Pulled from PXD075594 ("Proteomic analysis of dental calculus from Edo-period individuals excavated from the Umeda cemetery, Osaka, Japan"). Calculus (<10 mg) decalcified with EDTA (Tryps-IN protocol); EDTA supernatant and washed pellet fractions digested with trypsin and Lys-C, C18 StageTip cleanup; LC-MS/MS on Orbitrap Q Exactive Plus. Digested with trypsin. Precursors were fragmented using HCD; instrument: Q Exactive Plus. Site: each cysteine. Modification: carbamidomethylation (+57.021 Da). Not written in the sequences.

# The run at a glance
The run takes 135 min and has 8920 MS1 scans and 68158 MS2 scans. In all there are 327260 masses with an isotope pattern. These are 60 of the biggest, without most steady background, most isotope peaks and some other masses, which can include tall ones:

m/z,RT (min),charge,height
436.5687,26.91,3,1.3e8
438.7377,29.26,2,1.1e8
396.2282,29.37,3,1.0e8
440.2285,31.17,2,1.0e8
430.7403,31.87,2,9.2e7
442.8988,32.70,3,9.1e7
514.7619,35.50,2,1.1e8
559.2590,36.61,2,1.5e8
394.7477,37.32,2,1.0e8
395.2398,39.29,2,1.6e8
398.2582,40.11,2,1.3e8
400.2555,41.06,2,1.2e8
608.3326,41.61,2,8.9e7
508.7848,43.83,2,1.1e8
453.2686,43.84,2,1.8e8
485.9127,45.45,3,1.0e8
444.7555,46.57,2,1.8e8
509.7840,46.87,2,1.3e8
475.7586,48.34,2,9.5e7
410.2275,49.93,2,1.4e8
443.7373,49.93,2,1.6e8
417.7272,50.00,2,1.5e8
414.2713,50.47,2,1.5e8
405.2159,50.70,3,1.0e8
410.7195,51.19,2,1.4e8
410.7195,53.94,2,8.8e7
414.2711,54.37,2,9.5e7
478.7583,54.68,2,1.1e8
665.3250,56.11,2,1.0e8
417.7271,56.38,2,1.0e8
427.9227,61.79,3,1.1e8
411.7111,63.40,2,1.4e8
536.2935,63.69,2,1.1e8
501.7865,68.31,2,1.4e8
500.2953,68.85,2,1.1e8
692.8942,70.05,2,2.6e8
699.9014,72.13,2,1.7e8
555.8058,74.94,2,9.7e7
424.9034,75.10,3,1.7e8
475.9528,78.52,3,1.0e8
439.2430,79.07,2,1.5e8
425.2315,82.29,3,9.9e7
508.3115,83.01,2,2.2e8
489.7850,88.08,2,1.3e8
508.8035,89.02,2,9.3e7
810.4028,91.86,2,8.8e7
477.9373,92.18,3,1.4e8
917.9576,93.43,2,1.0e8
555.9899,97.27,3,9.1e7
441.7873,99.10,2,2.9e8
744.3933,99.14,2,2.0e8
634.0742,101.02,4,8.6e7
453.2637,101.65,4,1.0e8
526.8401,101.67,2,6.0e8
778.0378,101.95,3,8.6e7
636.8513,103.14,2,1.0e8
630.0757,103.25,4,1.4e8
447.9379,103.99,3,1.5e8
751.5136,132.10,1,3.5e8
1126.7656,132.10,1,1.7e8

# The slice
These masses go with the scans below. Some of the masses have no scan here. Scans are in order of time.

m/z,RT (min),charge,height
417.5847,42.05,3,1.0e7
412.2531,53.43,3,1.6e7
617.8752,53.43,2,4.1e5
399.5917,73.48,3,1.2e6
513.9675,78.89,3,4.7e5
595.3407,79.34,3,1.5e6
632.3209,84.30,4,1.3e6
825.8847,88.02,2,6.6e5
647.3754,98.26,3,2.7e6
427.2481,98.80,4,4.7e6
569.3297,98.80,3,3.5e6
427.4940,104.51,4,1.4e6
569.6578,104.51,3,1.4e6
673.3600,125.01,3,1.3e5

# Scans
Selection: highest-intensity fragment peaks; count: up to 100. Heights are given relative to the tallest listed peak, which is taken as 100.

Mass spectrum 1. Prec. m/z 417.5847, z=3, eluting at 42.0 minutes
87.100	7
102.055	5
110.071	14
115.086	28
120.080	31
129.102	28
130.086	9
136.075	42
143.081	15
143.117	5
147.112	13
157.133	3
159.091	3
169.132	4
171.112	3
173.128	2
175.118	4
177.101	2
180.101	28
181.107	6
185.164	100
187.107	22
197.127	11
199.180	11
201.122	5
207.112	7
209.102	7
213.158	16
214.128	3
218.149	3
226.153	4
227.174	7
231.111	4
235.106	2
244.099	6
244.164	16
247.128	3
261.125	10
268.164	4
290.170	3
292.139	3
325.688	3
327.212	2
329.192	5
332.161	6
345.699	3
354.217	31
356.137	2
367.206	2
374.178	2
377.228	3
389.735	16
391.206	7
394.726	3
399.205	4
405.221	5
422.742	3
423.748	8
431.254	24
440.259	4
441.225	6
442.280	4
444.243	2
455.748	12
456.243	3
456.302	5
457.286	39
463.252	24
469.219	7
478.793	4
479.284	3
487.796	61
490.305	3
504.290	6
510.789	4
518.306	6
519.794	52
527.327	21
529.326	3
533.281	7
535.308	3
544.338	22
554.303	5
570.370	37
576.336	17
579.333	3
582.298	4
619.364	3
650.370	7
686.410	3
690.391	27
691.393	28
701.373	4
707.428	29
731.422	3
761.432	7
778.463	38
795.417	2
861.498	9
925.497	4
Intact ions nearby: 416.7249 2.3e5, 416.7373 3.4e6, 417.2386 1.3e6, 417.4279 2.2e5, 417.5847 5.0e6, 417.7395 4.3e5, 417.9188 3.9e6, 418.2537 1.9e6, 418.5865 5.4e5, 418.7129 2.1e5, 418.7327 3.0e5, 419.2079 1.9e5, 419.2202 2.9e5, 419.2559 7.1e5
Fragment assignments: 110.071 H immonium; 129.102 y1-H2O; 130.086 y1-NH3; 143.117 int. LG-CO; 147.112 y1; 171.112 int. LG; 181.107 int. AH-CO; 185.164 a2; 199.180 int. IL-CO; 209.102 int. AH; 213.158 b2; 214.128 int. GR; 226.153 y2-H2O; 227.174 int. IL; 244.164 y2; 261.125 int. LM(+15.99); 327.212 int. LGR; 332.161 int. LM(+15.99)A; 354.217 y6^2; 356.137 int. M(+15.99)AH; 389.735 y7^2; 431.254 y8-CH4SO^2; 440.259 y4-NH3; 457.286 y4; 463.252 y8^2; 469.219 int. LM(+15.99)AH; 487.796 y9-CH4SO^2; 504.290 b9^2; 519.794 y9^2; 544.338 y10-CH4SO^2; 570.370 y5; 576.336 y10^2; 707.428 y6; 761.432 y7-NH3; 778.463 y7; 861.498 y8-CH4SO; 925.497 y8
Putative peptide: VILM(+15.99)AHLGRPK [very high]

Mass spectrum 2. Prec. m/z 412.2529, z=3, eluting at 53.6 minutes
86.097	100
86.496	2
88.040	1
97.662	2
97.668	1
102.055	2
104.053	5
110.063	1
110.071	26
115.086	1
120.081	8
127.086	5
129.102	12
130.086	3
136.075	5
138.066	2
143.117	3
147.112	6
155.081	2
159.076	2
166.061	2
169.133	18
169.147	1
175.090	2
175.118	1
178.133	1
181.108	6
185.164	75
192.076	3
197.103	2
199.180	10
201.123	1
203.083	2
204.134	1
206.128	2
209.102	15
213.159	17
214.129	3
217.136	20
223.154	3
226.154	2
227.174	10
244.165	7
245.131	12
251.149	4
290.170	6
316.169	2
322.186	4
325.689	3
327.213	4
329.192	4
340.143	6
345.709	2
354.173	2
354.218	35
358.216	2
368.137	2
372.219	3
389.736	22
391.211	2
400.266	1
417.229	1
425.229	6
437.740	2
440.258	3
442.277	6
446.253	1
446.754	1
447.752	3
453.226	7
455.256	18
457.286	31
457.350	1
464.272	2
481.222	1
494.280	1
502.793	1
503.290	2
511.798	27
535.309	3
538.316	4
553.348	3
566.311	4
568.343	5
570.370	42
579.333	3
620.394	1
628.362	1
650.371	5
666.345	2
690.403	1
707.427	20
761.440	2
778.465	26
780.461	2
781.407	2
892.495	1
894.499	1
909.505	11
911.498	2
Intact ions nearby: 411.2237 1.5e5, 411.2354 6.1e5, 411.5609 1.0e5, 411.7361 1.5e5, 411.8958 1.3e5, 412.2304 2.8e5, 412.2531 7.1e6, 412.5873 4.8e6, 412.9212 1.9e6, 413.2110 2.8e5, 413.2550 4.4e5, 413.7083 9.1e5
Relative to scan 1, the neutral mass is about 16.00 Da lighter. The peaks in common include that scan's b2, y1, y2, y5, y6 and y6^2. Shifted by that mass, divided by the ion's charge: scan 1's y8 to 909.505, y8^2 to 455.256, y9^2 to 511.798, y10^2 to 568.343.
Fragment assignments: 86.097 L/I immonium; 104.053 M immonium; 110.071 H immonium; 129.102 y1-H2O; 130.086 y1-NH3; 147.112 y1; 175.090 int. MA-CO; 181.108 int. AH-CO; 185.164 a2; 199.180 int. IL-CO; 203.083 int. MA; 209.102 int. AH; 213.159 b2; 214.129 int. GR; 217.136 int. LM-CO; 223.154 int. HL-CO; 226.154 y2-H2O; 227.174 int. IL; 244.165 y2; 245.131 int. LM; 251.149 int. HL; 316.169 int. LMA; 322.186 int. AHL; 327.213 int. LGR; 340.143 int. MAH; 354.218 y6^2; 358.216 int. ILM; 389.736 b7^2; 400.266 y3; 440.258 y4-NH3; 453.226 int. LMAH; 455.256 y8^2; 457.286 b4; 464.272 int. HLGR; 511.798 y9^2; 553.348 y5-NH3; 568.343 y10^2; 570.370 y5; 690.403 y6-NH3; 707.427 y6; 761.440 y7-NH3; 778.465 b7; 909.505 y8
Putative peptide: VILMAHLGRPK [very high]

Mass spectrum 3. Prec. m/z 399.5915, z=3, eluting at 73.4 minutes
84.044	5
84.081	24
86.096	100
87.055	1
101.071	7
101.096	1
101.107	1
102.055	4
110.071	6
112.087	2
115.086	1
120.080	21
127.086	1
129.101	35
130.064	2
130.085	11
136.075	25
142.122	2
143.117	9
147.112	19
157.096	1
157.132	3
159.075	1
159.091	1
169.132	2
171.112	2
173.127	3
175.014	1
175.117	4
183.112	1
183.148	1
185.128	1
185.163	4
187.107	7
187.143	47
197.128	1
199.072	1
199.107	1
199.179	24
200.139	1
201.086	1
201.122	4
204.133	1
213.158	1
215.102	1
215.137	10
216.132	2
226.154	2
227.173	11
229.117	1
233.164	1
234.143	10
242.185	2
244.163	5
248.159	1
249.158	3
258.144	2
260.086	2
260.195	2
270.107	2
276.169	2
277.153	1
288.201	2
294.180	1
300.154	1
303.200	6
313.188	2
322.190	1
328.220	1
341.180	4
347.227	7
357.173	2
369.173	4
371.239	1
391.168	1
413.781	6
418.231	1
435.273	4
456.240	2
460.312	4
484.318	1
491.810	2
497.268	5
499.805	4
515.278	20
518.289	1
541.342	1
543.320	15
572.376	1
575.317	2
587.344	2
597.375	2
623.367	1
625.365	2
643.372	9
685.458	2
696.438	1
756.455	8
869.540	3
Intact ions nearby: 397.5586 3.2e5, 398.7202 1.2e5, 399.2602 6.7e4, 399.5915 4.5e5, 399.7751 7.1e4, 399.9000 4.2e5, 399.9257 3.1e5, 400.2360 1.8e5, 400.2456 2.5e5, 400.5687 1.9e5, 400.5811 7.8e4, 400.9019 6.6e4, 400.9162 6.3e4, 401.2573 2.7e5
Fragment assignments: 84.081 K-NH3 immonium; 86.096 L/I immonium; 101.107 K immonium; 129.101 y1-H2O; 130.085 y1-NH3; 147.112 y1; 157.096 int. GV; 187.143 a2; 197.128 b2-H2O; 199.179 int. LI-CO; 215.137 b2; 226.154 int. KP; 227.173 int. LI; 242.185 int. IK; 258.144 y5^2; 270.107 int. PDG; 303.200 y3; 313.188 y6-H2O^2; 322.190 y6^2; 328.220 b3; 341.180 int. KPD; 369.173 int. PDGV; 418.231 y4; 435.273 y8^2; 491.810 y9^2; 497.268 y5-H2O; 515.278 y5; 625.365 y6-H2O; 643.372 y6; 756.455 y7; 869.540 y8
Putative peptide: TLILIKPDGVK [very high]

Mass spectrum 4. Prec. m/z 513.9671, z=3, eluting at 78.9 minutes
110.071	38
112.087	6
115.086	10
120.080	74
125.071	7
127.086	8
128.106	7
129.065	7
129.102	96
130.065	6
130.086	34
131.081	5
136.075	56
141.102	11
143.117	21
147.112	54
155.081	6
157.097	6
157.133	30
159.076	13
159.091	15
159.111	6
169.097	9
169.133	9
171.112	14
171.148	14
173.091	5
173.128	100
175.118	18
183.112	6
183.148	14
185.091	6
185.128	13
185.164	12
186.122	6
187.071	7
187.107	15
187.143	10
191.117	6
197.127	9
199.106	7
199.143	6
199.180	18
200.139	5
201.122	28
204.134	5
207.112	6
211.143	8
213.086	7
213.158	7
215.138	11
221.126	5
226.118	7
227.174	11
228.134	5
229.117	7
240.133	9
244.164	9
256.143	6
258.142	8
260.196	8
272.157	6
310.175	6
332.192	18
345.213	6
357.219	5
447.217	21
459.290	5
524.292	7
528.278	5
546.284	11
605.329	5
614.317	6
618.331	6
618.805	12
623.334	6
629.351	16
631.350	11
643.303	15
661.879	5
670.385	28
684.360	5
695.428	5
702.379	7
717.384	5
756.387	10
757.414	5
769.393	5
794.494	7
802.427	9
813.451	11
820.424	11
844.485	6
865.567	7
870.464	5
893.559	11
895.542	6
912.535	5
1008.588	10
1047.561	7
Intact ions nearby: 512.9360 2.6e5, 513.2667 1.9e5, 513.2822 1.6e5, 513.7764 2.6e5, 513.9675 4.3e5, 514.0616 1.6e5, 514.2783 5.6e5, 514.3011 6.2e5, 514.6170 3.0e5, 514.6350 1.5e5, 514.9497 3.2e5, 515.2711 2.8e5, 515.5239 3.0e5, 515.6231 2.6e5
Fragment assignments: 112.087 R-NH3 immonium; 129.102 y1-H2O; 130.086 y1-NH3; 147.112 y1; 173.128 a2; 183.112 b2-H2O; 201.122 b2; 226.118 int. PAG; 228.134 int. AGV; 258.142 y2-NH3; 332.192 y3; 447.217 y4; 528.278 y5-H2O; 546.284 y5; 661.879 y13-NH3^2; 670.385 y13^2; 684.360 y7-H2O; 702.379 y7; 756.387 y8-NH3; 870.464 y9
Putative peptide: SITVRIPAGVVDGQK [very high]

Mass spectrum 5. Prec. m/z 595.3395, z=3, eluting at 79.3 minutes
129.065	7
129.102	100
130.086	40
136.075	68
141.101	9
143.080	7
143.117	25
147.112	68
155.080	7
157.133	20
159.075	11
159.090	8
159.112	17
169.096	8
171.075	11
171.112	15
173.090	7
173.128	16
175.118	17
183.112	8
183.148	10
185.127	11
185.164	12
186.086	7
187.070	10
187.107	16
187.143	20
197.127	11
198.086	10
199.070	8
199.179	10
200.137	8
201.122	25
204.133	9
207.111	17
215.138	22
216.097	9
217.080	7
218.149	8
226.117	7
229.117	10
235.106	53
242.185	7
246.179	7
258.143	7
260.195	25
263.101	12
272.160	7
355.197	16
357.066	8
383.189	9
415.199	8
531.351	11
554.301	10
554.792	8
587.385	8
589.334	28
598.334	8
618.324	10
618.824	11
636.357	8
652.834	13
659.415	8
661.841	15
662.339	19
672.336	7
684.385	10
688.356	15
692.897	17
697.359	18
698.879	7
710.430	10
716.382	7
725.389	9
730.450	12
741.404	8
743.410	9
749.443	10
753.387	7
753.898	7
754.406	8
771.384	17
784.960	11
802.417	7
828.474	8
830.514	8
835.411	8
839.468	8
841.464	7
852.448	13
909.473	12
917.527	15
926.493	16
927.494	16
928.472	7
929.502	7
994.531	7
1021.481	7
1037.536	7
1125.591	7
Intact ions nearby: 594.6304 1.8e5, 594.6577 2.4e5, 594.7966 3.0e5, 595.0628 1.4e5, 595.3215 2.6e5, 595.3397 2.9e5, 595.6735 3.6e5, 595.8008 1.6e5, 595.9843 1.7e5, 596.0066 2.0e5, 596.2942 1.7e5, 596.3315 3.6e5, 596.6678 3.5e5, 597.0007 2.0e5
Fragment assignments: 129.102 y1-H2O; 130.086 y1-NH3; 147.112 y1; 187.143 y3^2; 198.086 b2-H2O; 199.070 b2-NH3; 216.097 b2; 242.185 y2-H2O; 260.195 y2; 272.160 int. SAI; 383.189 b4-NH3; 531.351 y5; 554.301 b11-H2O^2; 554.792 b11-NH3^2; 589.334 parent-H2O^3; 618.324 b12-H2O^2; 618.824 b12-NH3^2; 636.357 y12^2; 659.415 y6; 661.841 b13-H2O^2; 662.339 b13-NH3^2; 684.385 y13-NH3^2; 692.897 y13^2; 697.359 b14-H2O^2; 730.450 y7; 749.443 y14^2; 753.898 b15-H2O^2; 754.406 b15-NH3^2; 784.960 y15^2; 828.474 y16^2; 841.464 y8-NH3; 852.448 b8-NH3; 909.473 b9-NH3; 926.493 b9; 927.494 b9 isotope; 1037.536 b10-NH3; 1125.591 b11
Putative peptide: QSAILRAEGQAQSAILK [very high]

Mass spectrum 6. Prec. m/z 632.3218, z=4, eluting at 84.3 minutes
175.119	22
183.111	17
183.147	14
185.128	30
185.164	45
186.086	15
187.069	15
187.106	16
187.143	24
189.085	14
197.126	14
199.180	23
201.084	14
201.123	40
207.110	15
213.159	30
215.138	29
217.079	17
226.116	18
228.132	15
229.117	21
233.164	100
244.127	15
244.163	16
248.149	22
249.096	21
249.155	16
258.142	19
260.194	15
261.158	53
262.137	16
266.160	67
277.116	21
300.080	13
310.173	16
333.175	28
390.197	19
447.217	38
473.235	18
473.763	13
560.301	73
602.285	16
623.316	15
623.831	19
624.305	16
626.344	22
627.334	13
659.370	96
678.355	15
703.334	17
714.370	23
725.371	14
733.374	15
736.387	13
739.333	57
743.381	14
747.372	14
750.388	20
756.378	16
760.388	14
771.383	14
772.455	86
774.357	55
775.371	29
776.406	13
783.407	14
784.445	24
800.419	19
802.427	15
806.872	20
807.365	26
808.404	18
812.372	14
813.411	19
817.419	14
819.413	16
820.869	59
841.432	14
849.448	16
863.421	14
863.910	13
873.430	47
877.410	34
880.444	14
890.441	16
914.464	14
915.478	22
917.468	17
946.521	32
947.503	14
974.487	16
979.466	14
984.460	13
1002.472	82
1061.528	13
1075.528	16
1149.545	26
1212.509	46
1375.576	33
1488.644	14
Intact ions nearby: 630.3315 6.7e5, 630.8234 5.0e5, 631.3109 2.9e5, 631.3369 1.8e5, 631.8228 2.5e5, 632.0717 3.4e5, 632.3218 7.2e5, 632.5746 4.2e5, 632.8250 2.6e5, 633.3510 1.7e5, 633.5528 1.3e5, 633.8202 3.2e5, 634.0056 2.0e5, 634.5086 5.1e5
Fragment assignments: 244.127 y2-H2O; 248.149 b2-H2O; 262.137 y2; 266.160 b2; 333.175 y3; 447.217 y4; 560.301 y5; 659.370 y6; 739.333 b13^2; 772.455 y7; 820.869 b14^2; 877.410 b15^2; 974.487 b17-H2O^2
Putative peptide: HKPEYTPHVDTGDYIIVINADK as its M+1 isotope [high]

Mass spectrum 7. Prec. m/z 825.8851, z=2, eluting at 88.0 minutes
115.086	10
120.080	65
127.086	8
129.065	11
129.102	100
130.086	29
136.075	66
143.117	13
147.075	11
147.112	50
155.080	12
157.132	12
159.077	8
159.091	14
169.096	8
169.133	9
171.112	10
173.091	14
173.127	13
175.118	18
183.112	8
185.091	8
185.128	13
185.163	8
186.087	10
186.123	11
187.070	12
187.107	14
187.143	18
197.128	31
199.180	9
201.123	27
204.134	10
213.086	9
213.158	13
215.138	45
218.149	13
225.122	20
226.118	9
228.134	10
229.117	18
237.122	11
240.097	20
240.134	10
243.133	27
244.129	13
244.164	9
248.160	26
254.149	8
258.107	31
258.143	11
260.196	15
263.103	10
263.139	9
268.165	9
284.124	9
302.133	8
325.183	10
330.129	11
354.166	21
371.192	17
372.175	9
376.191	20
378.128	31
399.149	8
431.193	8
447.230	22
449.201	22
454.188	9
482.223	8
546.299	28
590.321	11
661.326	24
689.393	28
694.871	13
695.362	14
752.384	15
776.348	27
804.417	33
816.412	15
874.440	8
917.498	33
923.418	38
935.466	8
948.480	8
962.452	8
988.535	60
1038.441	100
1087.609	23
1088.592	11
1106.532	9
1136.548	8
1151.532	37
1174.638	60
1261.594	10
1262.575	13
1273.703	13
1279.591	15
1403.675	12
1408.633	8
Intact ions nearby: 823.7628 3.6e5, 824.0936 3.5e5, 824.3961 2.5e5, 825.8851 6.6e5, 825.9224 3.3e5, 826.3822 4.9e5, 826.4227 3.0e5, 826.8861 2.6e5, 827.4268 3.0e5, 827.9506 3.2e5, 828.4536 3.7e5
Fragment assignments: 120.080 F immonium; 175.118 y1; 215.138 a2; 225.122 b2-H2O; 228.134 int. VAG; 243.133 b2; 330.129 int. DDV; 354.166 b3-H2O; 371.192 int. LEQ; 372.175 b3; 376.191 y4; 378.128 int. DFD; 447.230 y5; 482.223 b4-H2O; 546.299 y6; 661.326 y7; 776.348 y8; 923.418 y9; 1038.441 y10; 1151.532 y11; 1261.594 y12-H2O; 1262.575 y12-NH3; 1279.591 y12; 1408.633 y13
Putative peptide: ELEQIDFDDVAGSGR [very high]

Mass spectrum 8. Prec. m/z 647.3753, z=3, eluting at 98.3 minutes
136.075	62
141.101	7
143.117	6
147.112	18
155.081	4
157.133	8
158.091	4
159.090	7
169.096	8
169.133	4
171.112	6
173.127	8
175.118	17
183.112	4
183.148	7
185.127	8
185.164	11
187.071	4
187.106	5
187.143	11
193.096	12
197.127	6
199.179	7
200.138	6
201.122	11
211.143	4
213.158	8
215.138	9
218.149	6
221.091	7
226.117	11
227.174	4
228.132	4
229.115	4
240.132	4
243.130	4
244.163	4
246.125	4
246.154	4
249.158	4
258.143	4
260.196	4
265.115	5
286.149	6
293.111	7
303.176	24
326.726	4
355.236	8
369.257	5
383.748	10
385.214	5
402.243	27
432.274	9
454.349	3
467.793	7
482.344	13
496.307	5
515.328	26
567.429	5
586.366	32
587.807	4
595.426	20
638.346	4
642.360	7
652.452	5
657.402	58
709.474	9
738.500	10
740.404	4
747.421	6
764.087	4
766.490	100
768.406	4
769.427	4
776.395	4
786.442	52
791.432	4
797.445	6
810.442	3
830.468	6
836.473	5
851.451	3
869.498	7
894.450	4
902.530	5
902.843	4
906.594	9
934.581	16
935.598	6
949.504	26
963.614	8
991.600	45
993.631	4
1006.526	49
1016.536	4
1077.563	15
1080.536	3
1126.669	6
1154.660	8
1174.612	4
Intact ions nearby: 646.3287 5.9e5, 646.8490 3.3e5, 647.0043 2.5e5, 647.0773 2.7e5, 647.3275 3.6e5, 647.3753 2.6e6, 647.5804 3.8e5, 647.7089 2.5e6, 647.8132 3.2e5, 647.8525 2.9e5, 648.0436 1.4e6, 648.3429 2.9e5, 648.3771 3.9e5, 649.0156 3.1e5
Fragment assignments: 136.075 Y immonium; 141.101 int. PA-CO; 143.117 int. IG-CO; 155.081 int. GP; 157.133 int. AL-CO; 158.091 y1-NH3; 169.096 int. PA; 171.112 int. IG; 175.118 y1; 185.127 int. AL; 185.164 int. IV-CO; 193.096 int. GY-CO; 199.179 int. II-CO; 213.158 int. IV; 221.091 int. GY; 226.117 int. GPA; 227.174 int. II; 228.132 int. IGG; 246.154 y2; 265.115 int. YE-CO; 286.149 y3-NH3; 293.111 int. YE; 303.176 y3; 326.726 b6^2; 355.236 b7^2; 369.257 b3; 383.748 b8^2; 385.214 y4-NH3; 402.243 y4; 432.274 b9^2; 454.349 a4; 467.793 b10^2; 482.344 b4; 496.307 b11^2; 515.328 y5; 567.429 a5; 586.366 y6; 587.807 y12^2; 595.426 b5; 642.360 b13^2; 652.452 b6; 657.402 y7; 709.474 b7; 766.490 b8; 786.442 y8; 934.581 b10; 949.504 y9; 991.600 b11; 1006.526 y10; 1077.563 y11; 1126.669 a12; 1154.660 b12; 1174.612 y12
Putative peptide: RIVIIGGGPAGYEAALVGAR [very high]

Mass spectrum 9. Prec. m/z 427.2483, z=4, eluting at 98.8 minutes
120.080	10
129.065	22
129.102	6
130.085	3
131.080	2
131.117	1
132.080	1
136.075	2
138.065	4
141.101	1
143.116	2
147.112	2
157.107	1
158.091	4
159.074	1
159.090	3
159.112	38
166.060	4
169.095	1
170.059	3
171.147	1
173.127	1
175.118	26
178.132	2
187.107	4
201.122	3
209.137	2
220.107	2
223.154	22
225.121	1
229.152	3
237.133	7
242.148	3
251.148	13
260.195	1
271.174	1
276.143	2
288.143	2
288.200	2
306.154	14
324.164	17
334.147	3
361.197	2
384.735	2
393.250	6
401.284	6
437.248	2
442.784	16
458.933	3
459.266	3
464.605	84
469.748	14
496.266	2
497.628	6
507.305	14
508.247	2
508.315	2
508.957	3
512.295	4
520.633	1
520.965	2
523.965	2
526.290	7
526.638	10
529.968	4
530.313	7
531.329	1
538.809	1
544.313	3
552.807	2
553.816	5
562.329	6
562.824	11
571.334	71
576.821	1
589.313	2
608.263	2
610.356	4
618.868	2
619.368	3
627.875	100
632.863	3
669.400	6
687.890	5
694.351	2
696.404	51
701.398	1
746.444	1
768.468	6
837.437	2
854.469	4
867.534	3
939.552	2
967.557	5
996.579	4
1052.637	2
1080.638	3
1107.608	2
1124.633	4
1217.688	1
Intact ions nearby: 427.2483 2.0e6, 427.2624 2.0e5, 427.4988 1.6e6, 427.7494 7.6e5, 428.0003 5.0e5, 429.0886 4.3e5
Fragment assignments: 129.065 b2; 131.080 int. AS-CO; 157.107 y1-H2O; 158.091 y1-NH3; 159.074 int. AS; 159.112 int. SV-CO; 169.095 int. SV-H2O; 175.118 y1; 187.107 int. SV; 209.137 int. VH-CO; 223.154 int. HI-CO; 237.133 int. VH; 242.148 int. IQ; 251.148 int. HI; 271.174 y2-NH3; 288.200 y2; 306.154 int. SVH-H2O; 324.164 int. SVH; 384.735 y6-NH3^2; 393.250 y6^2; 401.284 y3; 437.248 int. SVHI; 442.784 y7^2; 464.605 y11^3; 497.628 y12^3; 507.305 y8^2; 508.247 int. HIQE; 526.638 y13^3; 562.329 y9-H2O^2; 562.824 y9-NH3^2; 571.334 y9^2; 618.868 y10-H2O^2; 619.368 y10-NH3^2; 627.875 y10^2; 669.400 y5-NH3; 687.890 y11-NH3^2; 696.404 y11^2; 768.468 y6-NH3; 867.534 y7-NH3; 996.579 y8-NH3; 1124.633 y9-NH3
Putative peptide: GASVHIQEVVRELIR [very high]

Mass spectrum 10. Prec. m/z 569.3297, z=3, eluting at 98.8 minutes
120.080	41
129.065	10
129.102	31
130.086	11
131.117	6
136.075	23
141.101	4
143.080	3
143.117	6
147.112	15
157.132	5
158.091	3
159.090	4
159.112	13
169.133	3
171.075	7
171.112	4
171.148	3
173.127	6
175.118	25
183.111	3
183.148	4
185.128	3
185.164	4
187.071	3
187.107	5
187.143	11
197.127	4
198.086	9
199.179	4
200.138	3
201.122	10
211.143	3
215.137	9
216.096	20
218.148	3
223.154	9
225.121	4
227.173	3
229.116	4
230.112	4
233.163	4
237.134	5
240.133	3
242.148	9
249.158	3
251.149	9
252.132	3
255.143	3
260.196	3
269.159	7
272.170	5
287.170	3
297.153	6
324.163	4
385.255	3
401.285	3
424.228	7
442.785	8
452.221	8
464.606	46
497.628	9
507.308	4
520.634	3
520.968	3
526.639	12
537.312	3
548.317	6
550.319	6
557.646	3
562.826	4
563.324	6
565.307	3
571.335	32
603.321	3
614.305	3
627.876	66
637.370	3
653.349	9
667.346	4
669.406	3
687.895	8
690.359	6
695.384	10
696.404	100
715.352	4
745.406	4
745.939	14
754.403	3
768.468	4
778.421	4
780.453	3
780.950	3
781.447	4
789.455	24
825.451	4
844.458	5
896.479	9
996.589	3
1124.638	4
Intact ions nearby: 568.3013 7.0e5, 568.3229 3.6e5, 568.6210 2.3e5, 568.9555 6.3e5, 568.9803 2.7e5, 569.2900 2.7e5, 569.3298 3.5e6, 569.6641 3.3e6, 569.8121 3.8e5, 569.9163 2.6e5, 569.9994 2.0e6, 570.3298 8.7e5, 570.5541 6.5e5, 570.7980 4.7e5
Same neutral mass as scan 9, in a different charge state and at about the same time. Recurring here: that scan's y3, y7^2, y8^2, y9^2, y10^2, y11^2, y12^3 and y13^3.
Fragment assignments: 129.065 b2; 158.091 y1-NH3; 159.112 int. SV-CO; 175.118 y1; 187.107 int. SV; 198.086 b3-H2O; 199.179 int. LI-CO; 201.122 int. EV-CO; 216.096 b3; 223.154 int. HI-CO; 227.173 int. LI; 229.116 int. EV; 237.134 int. VH; 242.148 int. IQ; 251.149 int. HI; 297.153 b4-H2O; 324.163 int. SVH; 401.285 y3; 424.228 a5; 442.785 y7^2; 452.221 b5; 497.628 y12^3; 507.308 y8^2; 526.639 y13^3; 537.312 a6; 550.319 y14^3; 562.826 y9-NH3^2; 563.324 parent-H2O^3; 565.307 b6; 571.335 y9^2; 627.876 y10^2; 653.349 b12^2; 669.406 y5-NH3; 687.895 y11-NH3^2; 696.404 y11^2; 745.939 y12^2; 768.468 y6-NH3; 780.453 y13-H2O^2; 780.950 y13-H2O^2 isotope; 781.447 y13-H2O^2 2nd isotope; 789.455 y13^2; 1124.638 y9-NH3
Putative peptide: GASVHIQEVVRELIR [very high]

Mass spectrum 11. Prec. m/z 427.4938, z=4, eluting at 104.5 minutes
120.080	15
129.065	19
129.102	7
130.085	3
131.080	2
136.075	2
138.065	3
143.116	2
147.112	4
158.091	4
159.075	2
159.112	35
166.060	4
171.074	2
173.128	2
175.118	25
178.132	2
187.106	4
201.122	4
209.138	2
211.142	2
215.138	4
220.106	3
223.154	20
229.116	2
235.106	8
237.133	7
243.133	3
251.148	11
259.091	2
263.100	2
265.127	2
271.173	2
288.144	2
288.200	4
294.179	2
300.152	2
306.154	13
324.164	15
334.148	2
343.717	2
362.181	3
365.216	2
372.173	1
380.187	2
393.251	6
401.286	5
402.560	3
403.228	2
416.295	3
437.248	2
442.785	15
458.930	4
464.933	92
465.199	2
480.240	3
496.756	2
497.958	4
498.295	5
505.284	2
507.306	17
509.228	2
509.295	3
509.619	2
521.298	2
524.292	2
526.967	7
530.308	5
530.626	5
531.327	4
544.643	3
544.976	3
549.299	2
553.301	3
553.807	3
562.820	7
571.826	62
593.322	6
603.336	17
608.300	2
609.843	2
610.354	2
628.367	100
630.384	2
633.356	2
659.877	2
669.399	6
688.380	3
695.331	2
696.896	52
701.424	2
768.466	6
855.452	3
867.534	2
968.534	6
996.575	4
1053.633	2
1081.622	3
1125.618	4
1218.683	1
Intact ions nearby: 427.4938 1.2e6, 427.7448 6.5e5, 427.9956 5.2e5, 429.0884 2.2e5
Against scan 10, the neutral mass is about 0.98 Da heavier. The peaks in common include scan 10's b2, y1, y3, y7^2 and y8^2. Shifted by that mass, divided by the ion's charge: that scan's y9^2 to 571.826, y10^2 to 628.367, y11^2 to 696.896, y12^3 to 497.958, y13^3 to 526.967.
Fragment assignments: 129.065 b2; 131.080 int. AS-CO; 158.091 y1-NH3; 159.075 int. AS; 159.112 int. SV-CO; 175.118 y1; 187.106 int. SV; 201.122 int. EV-CO; 209.138 int. VH-CO; 215.138 int. IQ(+0.98)-CO; 223.154 int. HI-CO; 229.116 int. EV; 237.133 int. VH; 243.133 int. IQ(+0.98); 251.148 int. HI; 259.091 int. Q(+0.98)E; 271.173 y2-NH3; 288.200 y2; 306.154 int. SVH-H2O; 324.164 int. SVH; 343.717 y5^2; 372.173 int. IQ(+0.98)E; 380.187 int. HIQ(+0.98); 393.251 y6^2; 401.286 y3; 437.248 int. SVHI; 442.785 y7^2; 464.933 y11^3; 497.958 y12^3; 498.295 y12^3 isotope; 507.306 y8^2; 526.967 y13^3; 562.820 y9-H2O^2; 571.826 y9^2; 628.367 y10^2; 669.399 y5-NH3; 688.380 y11-NH3^2; 696.896 y11^2; 768.466 y6-NH3; 867.534 y7-NH3; 996.575 y8-NH3; 1125.618 y9-NH3
Putative peptide: GASVHIQ(+0.98)EVVRELIR [very high]

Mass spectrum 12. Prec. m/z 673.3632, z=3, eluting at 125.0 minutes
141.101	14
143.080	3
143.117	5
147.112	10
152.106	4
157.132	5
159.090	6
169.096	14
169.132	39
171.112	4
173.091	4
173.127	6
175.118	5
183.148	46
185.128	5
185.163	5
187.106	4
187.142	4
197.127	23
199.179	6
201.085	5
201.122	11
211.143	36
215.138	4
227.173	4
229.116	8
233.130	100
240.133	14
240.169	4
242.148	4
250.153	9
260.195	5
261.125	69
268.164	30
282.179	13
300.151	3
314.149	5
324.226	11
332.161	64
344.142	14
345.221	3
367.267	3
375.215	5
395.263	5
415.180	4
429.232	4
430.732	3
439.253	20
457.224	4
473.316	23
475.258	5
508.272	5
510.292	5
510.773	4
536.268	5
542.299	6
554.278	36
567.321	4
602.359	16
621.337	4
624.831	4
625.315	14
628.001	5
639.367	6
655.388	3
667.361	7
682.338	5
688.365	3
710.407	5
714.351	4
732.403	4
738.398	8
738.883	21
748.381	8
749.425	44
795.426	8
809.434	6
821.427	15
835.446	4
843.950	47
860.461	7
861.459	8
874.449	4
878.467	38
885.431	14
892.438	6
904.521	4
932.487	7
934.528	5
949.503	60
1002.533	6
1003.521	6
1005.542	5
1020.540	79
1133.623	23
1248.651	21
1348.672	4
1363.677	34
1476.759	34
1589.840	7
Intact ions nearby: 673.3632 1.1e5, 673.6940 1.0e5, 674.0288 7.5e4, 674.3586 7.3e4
Fragment assignments: 141.101 int. AP-CO; 143.080 int. AA; 147.112 y1; 157.132 int. IA-CO; 169.096 int. AP; 173.091 int. AE-CO; 183.148 int. PI-CO; 185.128 int. IA; 197.127 b2-CH4SO; 199.179 int. IL-CO; 201.085 int. AE; 201.122 int. LD-CO; 211.143 int. PI; 227.173 int. IL; 229.116 int. LD; 233.130 a2; 260.195 y2; 261.125 b2; 268.164 b3-CH4SO; 282.179 int. IAP; 300.151 int. DIA; 314.149 b3-H2O; 324.226 int. PIL; 332.161 b3; 344.142 int. LDD; 375.215 y6^2; 395.263 int. IAPI; 415.180 int. DDIA; 430.732 y7-H2O^2; 439.253 int. PILD; 457.224 int. ILDD; 473.316 y4; 475.258 y8^2; 510.773 y9^2; 542.299 b5; 554.278 int. PILDD; 567.321 y10^2; 602.359 y5; 624.831 y11^2; 667.361 int. PILDDI; 682.338 y12^2; 732.403 y6-NH3; 738.883 y13^2; 749.425 y6; 795.426 y14^2; 843.950 y15^2; 860.461 y7-H2O; 878.467 y7; 885.431 b8; 949.503 y8; 1002.533 y9-H2O; 1003.521 y9-NH3; 1020.540 y9; 1133.623 y10; 1248.651 y11; 1363.677 y12; 1476.759 y13; 1589.840 y14
Putative peptide: M(+15.99)IAPILDDIAAEFEGRLK [high]

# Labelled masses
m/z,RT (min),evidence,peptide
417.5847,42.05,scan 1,VILM(+15.99)AHLGRPK
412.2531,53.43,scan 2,VILMAHLGRPK
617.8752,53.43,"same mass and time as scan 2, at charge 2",VILMAHLGRPK
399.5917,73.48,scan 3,TLILIKPDGVK
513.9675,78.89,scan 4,SITVRIPAGVVDGQK
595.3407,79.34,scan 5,QSAILRAEGQAQSAILK
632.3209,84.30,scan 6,HKPEYTPHVDTGDYIIVINADK as its M+1 isotope
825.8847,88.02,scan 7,ELEQIDFDDVAGSGR
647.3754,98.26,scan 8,RIVIIGGGPAGYEAALVGAR
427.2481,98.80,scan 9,GASVHIQEVVRELIR
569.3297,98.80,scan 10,GASVHIQEVVRELIR
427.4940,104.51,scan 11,GASVHIQ(+0.98)EVVRELIR
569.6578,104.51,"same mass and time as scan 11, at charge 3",GASVHIQ(+0.98)EVVRELIR
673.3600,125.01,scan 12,M(+15.99)IAPILDDIAAEFEGRLK